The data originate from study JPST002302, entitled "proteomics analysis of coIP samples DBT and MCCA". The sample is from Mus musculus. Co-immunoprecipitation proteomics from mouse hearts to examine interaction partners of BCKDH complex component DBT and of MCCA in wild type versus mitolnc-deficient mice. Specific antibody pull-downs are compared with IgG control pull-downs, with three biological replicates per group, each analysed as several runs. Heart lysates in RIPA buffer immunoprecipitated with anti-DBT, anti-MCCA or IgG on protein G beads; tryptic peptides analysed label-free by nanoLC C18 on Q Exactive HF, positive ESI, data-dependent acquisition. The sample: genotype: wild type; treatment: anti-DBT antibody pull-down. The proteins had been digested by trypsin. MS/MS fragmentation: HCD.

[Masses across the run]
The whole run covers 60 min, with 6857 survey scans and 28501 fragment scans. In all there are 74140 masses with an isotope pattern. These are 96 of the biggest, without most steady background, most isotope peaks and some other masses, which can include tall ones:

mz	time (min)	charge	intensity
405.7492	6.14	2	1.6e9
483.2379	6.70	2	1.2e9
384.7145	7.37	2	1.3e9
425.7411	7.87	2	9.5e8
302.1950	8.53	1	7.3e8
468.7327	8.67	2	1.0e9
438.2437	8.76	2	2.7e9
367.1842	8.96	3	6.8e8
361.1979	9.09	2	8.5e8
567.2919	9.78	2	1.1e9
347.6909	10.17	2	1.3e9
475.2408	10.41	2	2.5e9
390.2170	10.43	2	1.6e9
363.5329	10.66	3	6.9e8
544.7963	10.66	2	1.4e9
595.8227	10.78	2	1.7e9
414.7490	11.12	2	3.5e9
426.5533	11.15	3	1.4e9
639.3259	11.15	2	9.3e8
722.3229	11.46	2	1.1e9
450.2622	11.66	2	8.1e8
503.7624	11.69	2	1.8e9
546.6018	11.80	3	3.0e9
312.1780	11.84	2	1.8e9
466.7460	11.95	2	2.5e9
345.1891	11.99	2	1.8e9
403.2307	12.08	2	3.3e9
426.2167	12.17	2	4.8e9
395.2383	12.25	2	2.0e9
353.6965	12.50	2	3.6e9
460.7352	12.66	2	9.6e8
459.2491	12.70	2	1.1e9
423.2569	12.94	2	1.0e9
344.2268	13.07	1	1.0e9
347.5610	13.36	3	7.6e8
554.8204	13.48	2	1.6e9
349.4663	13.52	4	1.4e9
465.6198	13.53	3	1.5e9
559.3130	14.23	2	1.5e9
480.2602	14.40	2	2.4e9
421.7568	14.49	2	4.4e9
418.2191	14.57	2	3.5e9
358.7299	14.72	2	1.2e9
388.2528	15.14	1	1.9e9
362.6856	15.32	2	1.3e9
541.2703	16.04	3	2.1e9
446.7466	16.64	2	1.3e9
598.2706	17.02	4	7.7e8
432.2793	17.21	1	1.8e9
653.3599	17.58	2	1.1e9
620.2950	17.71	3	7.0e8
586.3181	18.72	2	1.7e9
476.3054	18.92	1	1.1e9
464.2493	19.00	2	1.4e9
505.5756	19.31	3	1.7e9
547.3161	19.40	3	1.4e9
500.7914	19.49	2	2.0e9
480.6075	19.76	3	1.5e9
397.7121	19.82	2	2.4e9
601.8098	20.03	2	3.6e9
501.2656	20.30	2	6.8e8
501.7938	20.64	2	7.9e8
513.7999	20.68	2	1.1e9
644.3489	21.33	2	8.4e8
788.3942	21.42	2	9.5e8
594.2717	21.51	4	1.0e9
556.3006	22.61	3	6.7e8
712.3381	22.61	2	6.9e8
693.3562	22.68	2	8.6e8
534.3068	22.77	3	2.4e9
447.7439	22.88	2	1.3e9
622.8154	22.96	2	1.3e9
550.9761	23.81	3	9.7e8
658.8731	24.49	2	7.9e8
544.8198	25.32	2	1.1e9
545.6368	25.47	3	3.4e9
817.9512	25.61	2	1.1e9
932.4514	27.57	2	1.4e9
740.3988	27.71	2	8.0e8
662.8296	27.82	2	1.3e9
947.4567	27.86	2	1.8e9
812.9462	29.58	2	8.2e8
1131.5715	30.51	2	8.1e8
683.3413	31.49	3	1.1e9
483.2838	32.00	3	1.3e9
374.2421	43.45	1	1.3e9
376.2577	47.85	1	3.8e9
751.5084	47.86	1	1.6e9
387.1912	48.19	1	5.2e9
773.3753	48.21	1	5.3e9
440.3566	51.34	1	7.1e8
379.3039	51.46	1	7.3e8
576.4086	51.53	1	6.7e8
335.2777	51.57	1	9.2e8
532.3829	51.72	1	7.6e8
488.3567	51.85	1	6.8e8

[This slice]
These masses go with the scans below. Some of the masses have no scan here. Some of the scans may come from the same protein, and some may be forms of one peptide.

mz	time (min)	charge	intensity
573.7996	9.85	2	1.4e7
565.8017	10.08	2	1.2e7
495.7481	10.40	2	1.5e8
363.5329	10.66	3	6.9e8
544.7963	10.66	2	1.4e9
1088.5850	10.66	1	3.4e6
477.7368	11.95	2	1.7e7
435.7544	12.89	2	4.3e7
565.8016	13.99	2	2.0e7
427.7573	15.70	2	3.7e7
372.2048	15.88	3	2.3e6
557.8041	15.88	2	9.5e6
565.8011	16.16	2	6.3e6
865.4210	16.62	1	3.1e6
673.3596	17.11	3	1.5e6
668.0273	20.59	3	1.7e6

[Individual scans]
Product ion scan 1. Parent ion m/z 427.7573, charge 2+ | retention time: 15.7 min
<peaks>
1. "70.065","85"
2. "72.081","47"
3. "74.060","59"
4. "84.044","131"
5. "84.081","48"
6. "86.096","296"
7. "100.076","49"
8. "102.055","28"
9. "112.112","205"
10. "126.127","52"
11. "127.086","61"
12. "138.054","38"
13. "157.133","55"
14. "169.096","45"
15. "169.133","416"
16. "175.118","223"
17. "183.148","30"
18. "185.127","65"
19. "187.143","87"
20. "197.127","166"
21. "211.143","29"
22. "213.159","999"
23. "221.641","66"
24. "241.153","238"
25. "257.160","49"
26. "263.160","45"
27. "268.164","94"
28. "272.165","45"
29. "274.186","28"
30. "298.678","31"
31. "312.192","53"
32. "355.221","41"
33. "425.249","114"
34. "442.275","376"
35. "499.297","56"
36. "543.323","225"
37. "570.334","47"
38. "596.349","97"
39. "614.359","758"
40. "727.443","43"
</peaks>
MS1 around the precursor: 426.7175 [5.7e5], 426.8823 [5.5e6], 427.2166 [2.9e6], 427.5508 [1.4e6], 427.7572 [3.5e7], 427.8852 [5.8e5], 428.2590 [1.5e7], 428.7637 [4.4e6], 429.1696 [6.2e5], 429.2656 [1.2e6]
Putative IDs:
#1 (+26)-TLATPAVR (85%)
Ions assigned: 70.065: P immonium | 72.081: V immonium | 74.060: T immonium | 86.096: L/I immonium | 100.076: a1 | 157.133: int LA-28 | 169.096: int PA | 175.118: y1 | 185.127: int LA | 213.159: a2 | 221.641: y4^2 | 241.153: b2 | 257.160: y2-17 | 263.160: y5-18^2 | 268.164: int PAV | 272.165: y5^2 | 274.186: y2 | 298.678: y6-18^2 | 312.192: b3 | 355.221: y7-18^2 | 425.249: y4-17 | 442.275: y4 | 543.323: y5 | 596.349: y6-18 | 614.359: y6 | 727.443: y7

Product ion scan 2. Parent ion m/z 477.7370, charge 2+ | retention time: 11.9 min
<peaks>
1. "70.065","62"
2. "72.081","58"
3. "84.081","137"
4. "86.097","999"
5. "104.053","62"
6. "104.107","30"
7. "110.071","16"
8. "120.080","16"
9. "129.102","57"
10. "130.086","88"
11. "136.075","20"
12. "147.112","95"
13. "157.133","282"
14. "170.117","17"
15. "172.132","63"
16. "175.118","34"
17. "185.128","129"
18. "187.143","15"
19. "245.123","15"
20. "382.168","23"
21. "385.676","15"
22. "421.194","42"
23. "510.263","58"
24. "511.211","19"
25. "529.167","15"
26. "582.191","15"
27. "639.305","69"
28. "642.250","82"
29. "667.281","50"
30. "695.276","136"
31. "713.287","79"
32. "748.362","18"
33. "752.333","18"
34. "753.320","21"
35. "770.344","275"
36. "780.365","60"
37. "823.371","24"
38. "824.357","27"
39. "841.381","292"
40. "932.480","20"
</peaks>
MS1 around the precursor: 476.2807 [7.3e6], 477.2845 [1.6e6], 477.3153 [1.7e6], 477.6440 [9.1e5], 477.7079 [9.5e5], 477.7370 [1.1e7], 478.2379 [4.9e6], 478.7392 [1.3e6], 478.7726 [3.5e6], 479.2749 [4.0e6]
Putative IDs:
#1 LAMENNIK plus a sodium ion in place of a proton (+21.982 Da), site not determined (90%)
Ions assigned: 84.081: K-17 immonium | 86.097: L/I immonium | 104.053: M immonium | 129.102: y1-18 | 130.086: y1-17 | 147.112: y1 | 157.133: a2 | 185.128: b2 | 385.676: y6^2 | 421.194: y7^2 | 639.305: y5 | 667.281: a6 | 695.276: b6 | 752.333: y6-18 | 753.320: y6-17 | 770.344: y6 | 823.371: y7-18 | 824.357: y7-17 | 841.381: y7

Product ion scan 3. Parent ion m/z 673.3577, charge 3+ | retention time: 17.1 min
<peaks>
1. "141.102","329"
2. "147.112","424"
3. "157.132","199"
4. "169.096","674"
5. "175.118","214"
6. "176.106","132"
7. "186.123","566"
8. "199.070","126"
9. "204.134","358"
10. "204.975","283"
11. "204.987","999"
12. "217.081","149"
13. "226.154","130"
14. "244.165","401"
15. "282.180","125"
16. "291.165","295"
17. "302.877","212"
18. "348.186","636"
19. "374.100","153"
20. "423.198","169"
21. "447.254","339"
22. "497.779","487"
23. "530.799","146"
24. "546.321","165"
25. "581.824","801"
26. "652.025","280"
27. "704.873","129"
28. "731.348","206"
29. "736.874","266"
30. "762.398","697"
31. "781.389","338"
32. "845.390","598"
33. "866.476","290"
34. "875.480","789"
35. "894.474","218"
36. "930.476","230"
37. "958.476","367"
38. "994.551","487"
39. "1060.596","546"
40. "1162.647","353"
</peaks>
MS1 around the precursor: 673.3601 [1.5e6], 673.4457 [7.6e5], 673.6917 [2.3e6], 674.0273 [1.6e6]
Putative IDs:
#1 RLAM(ox)ENNIK(cam)LSEVVGSGK (90%)
Ions assigned: 147.112: y1 | 186.123: y2-18 | 199.070: int SE-18 | 204.134: y2 | 217.081: int SE | 291.165: y3 | 348.186: y4 | 423.198: b7^2 | 447.254: y5 | 530.799: y10^2 | 546.321: y6 | 652.025: precursor-64^3 | 731.348: b6 | 736.874: b12^2 | 762.398: y8 | 781.389: b7-64 | 845.390: b7 | 875.480: y9 | 894.474: b8-64 | 930.476: a8 | 958.476: b8 | 1060.596: y10

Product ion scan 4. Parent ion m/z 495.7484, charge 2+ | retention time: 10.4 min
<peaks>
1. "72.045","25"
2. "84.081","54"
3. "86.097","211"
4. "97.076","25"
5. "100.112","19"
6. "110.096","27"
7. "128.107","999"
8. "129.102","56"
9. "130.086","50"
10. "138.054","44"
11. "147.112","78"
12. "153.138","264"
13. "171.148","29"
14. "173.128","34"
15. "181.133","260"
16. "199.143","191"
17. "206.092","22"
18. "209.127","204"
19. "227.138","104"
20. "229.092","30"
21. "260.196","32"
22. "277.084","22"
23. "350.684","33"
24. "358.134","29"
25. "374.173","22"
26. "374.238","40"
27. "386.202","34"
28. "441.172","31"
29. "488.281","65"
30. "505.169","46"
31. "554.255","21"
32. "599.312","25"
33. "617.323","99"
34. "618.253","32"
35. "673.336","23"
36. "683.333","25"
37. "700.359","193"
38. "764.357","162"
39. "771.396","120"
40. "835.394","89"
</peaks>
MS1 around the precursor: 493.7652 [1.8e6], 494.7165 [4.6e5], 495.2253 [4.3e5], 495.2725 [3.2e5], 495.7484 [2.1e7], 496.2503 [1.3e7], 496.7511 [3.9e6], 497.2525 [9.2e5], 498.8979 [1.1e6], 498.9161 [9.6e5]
Putative IDs:
#1 (ac)-LAM(ox)ENNIK (85%)
Ions assigned: 84.081: K-17 immonium | 86.097: L/I immonium | 128.107: a1 | 129.102: y1-18 | 130.086: y1-17 | 147.112: y1 | 199.143: a2 | 209.127: b2-18 | 227.138: b2 | 229.092: int NN | 260.196: y2 | 277.084: int M(ox)E | 358.134: int ENN | 374.173: b3 | 374.238: y3 | 488.281: y4 | 505.169: int M(ox)ENN | 599.312: y5-18 | 617.323: y5 | 700.359: y6-64 | 764.357: y6 | 771.396: y7-64 | 835.394: y7

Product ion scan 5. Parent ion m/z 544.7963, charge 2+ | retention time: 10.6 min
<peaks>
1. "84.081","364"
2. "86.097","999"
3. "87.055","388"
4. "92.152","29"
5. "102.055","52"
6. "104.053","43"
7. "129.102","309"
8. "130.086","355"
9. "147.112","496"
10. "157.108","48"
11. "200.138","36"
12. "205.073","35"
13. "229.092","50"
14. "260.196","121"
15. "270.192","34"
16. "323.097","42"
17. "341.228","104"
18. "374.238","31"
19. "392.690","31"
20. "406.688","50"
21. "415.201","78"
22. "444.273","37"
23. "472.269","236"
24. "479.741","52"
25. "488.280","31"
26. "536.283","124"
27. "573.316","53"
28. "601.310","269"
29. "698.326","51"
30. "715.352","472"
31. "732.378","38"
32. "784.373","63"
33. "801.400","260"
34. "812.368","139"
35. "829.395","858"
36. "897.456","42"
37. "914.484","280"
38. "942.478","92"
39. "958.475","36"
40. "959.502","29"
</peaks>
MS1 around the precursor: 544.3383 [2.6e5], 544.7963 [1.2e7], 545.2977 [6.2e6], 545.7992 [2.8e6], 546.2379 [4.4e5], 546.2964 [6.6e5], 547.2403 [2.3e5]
Compared with scan 4, the neutral mass is about 98.10 Da heavier. The peaks in common include scan 4's y1, y2, y3 and y4. Shifted by that mass: scan 4's b3 to 472.269 (b4 here).
Putative IDs:
#1 RLAMENNIK (99%)
Ions assigned: 84.081: K-17 immonium | 86.097: L/I immonium | 87.055: N immonium | 102.055: E immonium | 104.053: M immonium | 129.102: y1-18 | 130.086: y1-17 | 147.112: y1 | 229.092: int NN | 260.196: y2 | 270.192: b2 | 341.228: b3 | 374.238: y3 | 406.688: b7-17^2 | 415.201: b7^2 | 444.273: a4 | 472.269: b4 | 488.280: y4 | 536.283: precursor-17^2 | 573.316: a5 | 601.310: b5 | 698.326: b6-17 | 715.352: b6 | 801.400: a7 | 812.368: b7-17 | 829.395: b7 | 914.484: a8 | 942.478: b8

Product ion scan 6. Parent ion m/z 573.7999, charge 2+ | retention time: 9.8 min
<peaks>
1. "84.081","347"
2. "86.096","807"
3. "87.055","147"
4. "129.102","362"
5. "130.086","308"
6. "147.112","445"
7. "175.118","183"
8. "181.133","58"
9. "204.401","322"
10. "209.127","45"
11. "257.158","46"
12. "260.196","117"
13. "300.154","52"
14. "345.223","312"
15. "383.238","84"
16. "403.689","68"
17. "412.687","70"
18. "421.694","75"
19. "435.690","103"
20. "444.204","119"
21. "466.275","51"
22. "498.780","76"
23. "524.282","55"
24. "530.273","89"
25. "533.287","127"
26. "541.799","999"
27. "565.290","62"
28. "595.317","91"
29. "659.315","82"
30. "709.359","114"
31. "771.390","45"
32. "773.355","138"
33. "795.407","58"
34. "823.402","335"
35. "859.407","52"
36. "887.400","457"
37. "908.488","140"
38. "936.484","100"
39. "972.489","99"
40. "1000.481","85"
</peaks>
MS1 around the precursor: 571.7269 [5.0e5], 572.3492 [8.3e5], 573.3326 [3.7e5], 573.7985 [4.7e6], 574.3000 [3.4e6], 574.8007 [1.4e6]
Compared with scan 4, this peptide measures about 156.10 Da heavier. Shared peaks include scan 4's y1 and y2. Shifted by that mass: that scan's b2 to 383.238 (b3 here), b3 to 530.273 (b4 here).
Putative IDs:
#1 (ac)-RLAM(ox)ENNIK (70%)
Ions assigned: 84.081: K-17 immonium | 86.096: L/I immonium | 87.055: N immonium | 129.102: y1-18 | 130.086: y1-17 | 147.112: y1 | 260.196: y2 | 383.238: b3 | 435.690: b7-17^2 | 444.204: b7^2 | 466.275: b4-64 | 530.273: b4 | 541.799: precursor-64^2 | 565.290: precursor-17^2 | 595.317: b5-64 | 659.315: b5 | 709.359: b6-64 | 771.390: y7-64 | 773.355: b6 | 823.402: b7-64 | 859.407: a7 | 887.400: b7 | 936.484: b8-64 | 972.489: a8 | 1000.481: b8

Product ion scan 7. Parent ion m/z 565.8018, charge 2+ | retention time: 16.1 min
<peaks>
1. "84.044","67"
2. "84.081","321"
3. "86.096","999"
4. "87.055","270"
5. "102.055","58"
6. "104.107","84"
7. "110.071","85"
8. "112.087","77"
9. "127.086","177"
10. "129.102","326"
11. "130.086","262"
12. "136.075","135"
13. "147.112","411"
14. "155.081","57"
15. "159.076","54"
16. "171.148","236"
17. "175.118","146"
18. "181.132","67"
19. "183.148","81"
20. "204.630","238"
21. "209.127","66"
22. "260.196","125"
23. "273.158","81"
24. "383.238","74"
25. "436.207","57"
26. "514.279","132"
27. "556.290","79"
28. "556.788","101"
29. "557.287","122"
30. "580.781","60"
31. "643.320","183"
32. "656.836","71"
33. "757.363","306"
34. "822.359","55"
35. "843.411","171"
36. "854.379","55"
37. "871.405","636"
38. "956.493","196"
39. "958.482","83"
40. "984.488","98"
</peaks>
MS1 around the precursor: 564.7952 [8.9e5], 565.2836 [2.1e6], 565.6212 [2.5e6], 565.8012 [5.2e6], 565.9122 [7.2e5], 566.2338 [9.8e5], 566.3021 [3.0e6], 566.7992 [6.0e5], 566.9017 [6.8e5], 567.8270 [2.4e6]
Against scan 5, the neutral mass is about 42.01 Da heavier. Shared peaks include that scan's y1 and y2. Shifted by that mass: that scan's b3 to 383.238, b4 to 514.279, b5 to 643.320, b6 to 757.363, b7 to 871.405.
Putative IDs:
#1 (ac)-RLAMENNIK (70%)
Ions assigned: 84.044: E-18 immonium | 84.081: K-17 immonium | 86.096: L/I immonium | 87.055: N immonium | 102.055: E immonium | 112.087: R-17 immonium | 129.102: y1-18 | 130.086: y1-17 | 147.112: y1 | 260.196: y2 | 383.238: b3 | 436.207: b7^2 | 514.279: b4 | 557.287: precursor-17^2 | 643.320: b5 | 757.363: b6 | 843.411: a7 | 854.379: b7-17 | 871.405: b7 | 956.493: a8 | 984.488: b8

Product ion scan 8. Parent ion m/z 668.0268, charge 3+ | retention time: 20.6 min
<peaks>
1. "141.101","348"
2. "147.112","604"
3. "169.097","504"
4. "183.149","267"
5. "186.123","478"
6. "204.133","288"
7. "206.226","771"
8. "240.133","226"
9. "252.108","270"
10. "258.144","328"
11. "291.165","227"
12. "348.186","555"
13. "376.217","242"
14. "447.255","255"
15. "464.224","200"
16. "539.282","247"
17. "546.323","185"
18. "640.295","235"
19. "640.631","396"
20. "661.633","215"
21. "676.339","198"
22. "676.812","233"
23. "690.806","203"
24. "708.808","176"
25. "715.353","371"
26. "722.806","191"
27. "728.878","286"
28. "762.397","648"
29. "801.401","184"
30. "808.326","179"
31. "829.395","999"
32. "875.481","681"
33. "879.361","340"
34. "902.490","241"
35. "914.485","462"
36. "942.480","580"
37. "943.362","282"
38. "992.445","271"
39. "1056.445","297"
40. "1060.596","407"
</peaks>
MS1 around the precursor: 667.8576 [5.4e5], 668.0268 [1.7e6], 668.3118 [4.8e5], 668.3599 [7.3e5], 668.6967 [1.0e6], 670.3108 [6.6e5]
Relative to scan 3, this peptide measures about 15.99 Da lighter. The peaks in common include scan 3's y2, y3, y4, y5, y6, y8, y9 and y10. Shifted by that mass, divided by the ion's charge: scan 3's b6 to 715.353, b7 to 829.395, b8 to 942.480, b12^2 to 728.878.
Putative IDs:
#1 RLAMENNIK(cam)LSEVVGSGK (90%)
Ions assigned: 147.112: y1 | 186.123: y2-18 | 204.133: y2 | 291.165: y3 | 348.186: y4 | 447.255: y5 | 546.323: y6 | 715.353: b6 | 728.878: b12^2 | 762.397: y8 | 801.401: a7 | 829.395: b7 | 875.481: y9 | 914.485: y17-18^2 | 942.480: b8 | 1060.596: y10

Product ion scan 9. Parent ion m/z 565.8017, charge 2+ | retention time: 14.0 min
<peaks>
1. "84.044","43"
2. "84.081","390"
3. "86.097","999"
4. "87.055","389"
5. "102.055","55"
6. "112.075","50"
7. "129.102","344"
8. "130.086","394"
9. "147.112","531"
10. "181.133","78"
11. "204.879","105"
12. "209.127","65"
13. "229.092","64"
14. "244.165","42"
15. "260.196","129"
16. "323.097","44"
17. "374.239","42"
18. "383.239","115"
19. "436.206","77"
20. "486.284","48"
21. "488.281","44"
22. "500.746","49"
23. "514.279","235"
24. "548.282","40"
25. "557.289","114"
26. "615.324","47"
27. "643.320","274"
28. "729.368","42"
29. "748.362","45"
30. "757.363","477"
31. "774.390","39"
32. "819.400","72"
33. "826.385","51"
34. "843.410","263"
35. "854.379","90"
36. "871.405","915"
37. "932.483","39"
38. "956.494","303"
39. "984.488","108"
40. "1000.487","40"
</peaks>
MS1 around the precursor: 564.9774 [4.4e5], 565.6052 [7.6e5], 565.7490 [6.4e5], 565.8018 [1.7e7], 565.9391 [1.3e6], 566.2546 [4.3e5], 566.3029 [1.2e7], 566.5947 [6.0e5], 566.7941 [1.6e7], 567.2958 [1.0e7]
Relative to scan 5, the neutral mass is about 42.01 Da heavier. Shared peaks include that scan's y1, y2, y3 and y4. Moved by the same mass: that scan's b3 to 383.239, b4 to 514.279, b5 to 643.320, b6 to 757.363, b7 to 871.405.
Putative IDs:
#1 (ac)-RLAMENNIK (85%)
Ions assigned: 84.044: E-18 immonium | 84.081: K-17 immonium | 86.097: L/I immonium | 87.055: N immonium | 102.055: E immonium | 129.102: y1-18 | 130.086: y1-17 | 147.112: y1 | 229.092: int NN | 260.196: y2 | 374.239: y3 | 383.239: b3 | 436.206: b7^2 | 486.284: a4 | 488.281: y4 | 514.279: b4 | 557.289: precursor-17^2 | 615.324: a5 | 643.320: b5 | 729.368: a6 | 748.362: y6 | 757.363: b6 | 819.400: y7 | 843.410: a7 | 854.379: b7-17 | 871.405: b7 | 932.483: y8 | 956.494: a8 | 984.488: b8

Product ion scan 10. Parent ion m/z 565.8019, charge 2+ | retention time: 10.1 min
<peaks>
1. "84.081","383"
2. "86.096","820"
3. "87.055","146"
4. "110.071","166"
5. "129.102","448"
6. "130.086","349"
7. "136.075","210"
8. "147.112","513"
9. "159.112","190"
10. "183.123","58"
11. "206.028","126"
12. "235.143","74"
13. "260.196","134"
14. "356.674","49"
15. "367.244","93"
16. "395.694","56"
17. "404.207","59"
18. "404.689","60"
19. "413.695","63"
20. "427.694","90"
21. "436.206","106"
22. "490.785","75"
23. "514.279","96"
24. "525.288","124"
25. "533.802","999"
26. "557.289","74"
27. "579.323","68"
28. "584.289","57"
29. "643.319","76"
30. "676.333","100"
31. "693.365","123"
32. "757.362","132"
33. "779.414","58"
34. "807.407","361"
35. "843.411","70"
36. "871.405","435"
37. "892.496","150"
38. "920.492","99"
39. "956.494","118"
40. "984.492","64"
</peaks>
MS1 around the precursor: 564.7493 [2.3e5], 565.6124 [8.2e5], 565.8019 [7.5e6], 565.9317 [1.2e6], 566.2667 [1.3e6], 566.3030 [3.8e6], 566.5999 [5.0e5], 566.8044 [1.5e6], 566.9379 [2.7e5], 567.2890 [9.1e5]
Relative to scan 5, this peptide measures about 42.01 Da heavier. Recurring here: that scan's y1 and y2. Moved by the same mass, divided by the ion's charge: that scan's b4 to 514.279, b5 to 643.319, b6 to 757.362, b7 to 871.405, b7^2 to 436.206.
Putative IDs:
#1 (+26)-RLAM(ox)ENNIK (85%)
Ions assigned: 84.081: K-17 immonium | 86.096: L/I immonium | 87.055: N immonium | 129.102: y1-18 | 130.086: y1-17 | 147.112: y1 | 183.123: b1 | 260.196: y2 | 367.244: b3 | 427.694: b7-17^2 | 436.206: b7^2 | 514.279: b4 | 533.802: precursor-64^2 | 557.289: precursor-17^2 | 579.323: b5-64 | 643.319: b5 | 693.365: b6-64 | 757.362: b6 | 807.407: b7-64 | 843.411: a7 | 871.405: b7 | 920.492: b8-64 | 956.494: a8 | 984.492: b8

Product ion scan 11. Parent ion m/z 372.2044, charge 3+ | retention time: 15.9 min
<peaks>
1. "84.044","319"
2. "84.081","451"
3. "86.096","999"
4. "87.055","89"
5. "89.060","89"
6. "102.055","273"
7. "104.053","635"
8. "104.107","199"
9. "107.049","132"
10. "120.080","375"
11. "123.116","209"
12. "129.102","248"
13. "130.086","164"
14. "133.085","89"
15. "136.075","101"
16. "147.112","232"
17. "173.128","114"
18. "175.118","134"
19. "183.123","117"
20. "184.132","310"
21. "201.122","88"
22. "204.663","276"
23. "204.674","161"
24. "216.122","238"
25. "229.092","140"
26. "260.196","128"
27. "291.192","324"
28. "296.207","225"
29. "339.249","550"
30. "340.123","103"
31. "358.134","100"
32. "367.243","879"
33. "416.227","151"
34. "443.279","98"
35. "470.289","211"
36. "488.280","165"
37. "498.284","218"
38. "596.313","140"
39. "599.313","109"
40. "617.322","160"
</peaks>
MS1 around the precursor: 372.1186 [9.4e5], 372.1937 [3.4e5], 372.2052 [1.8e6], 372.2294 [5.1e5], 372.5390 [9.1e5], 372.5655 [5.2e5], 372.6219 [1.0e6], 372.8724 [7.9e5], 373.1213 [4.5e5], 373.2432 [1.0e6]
Relative to scan 10, the neutral mass is about 16.00 Da lighter. The peaks in common include that scan's b1, b3, y1 and y2. Moved by the same mass: that scan's b4 to 498.284.
Putative IDs:
#1 (+26)-RLAMENNIK (85%)
Ions assigned: 84.044: E-18 immonium | 84.081: K-17 immonium | 86.096: L/I immonium | 87.055: N immonium | 102.055: E immonium | 104.053: M immonium | 129.102: y1-18 | 130.086: y1-17 | 147.112: y1 | 175.118: b3-18^2 | 183.123: b1 | 229.092: int NN | 260.196: y2 | 296.207: b2 | 339.249: a3 | 340.123: int ENN-18 | 358.134: int ENN | 367.243: b3 | 470.289: a4 | 488.280: y4 | 498.284: b4 | 599.313: y5-18 | 617.322: y5

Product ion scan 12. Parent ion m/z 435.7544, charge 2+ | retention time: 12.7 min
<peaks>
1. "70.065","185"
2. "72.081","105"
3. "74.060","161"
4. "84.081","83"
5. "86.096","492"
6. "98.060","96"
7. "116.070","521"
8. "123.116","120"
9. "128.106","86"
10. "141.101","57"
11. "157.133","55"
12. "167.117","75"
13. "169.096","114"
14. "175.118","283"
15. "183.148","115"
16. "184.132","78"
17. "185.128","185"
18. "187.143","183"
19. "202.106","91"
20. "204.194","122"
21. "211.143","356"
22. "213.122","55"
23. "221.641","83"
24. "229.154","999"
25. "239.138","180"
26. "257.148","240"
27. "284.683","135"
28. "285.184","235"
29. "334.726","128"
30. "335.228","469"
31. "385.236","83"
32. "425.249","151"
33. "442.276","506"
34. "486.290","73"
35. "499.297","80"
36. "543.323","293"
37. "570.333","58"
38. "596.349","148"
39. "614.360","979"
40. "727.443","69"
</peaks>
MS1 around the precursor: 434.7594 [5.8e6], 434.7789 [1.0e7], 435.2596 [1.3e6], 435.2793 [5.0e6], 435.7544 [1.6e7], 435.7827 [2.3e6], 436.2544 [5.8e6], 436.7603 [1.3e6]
Compared with scan 1, this peptide measures about 15.99 Da heavier. Shared peaks include that scan's y1, y4, y4^2, y5, y6 and y7. Shifted by that mass: that scan's b2 to 257.148.
Putative IDs:
#1 (ac)-TLATPAVR (85%)
Ions assigned: 70.065: P immonium | 72.081: V immonium | 74.060: T immonium | 86.096: L/I immonium | 116.070: a1 | 141.101: int PA-28 | 157.133: int LA-28 | 169.096: int PA | 175.118: y1 | 185.128: int LA | 221.641: y4^2 | 229.154: a2 | 239.138: b2-18 | 257.148: b2 | 425.249: y4-17 | 442.276: y4 | 543.323: y5 | 596.349: y6-18 | 614.360: y6 | 727.443: y7

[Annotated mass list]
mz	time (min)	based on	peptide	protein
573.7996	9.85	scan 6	(ac)-RLAM(ox)ENNIK (uncertain)	Dbt, if the peptide is right
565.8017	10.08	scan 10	(+26)-RLAM(ox)ENNIK	Dbt
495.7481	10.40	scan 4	(ac)-LAM(ox)ENNIK	Dbt
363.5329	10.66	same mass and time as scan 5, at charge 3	RLAMENNIK	Dbt
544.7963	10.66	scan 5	RLAMENNIK	Dbt
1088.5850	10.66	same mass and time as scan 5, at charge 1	RLAMENNIK	Dbt
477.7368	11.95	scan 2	LAMENNIK + a sodium ion in place of a proton (+21.982 Da) (site open)	Dbt
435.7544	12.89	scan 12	(ac)-TLATPAVR	Dbt
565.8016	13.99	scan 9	(ac)-RLAMENNIK	Dbt
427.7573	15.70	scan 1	(+26)-TLATPAVR	Dbt
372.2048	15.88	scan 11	(+26)-RLAMENNIK	Dbt
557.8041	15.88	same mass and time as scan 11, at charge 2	(+26)-RLAMENNIK	Dbt
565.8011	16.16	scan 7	(ac)-RLAMENNIK (uncertain)	Dbt, if the peptide is right
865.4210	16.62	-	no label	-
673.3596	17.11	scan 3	RLAM(ox)ENNIK(cam)LSEVVGSGK	Dbt
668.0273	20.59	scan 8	RLAMENNIK(cam)LSEVVGSGK	Dbt

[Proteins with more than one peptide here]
- Scans 1, 2, 3, 4, 5, 8, 9, 10, 11 and 12: 4 peptides of Lipoamide acyltransferase component of branched-chain alpha-keto acid dehydrogenase complex, mitochondrial (Dbt, P53395). These scans cover residues 171-196 of its 482 residues. Scans 6 and 7 may belong here too.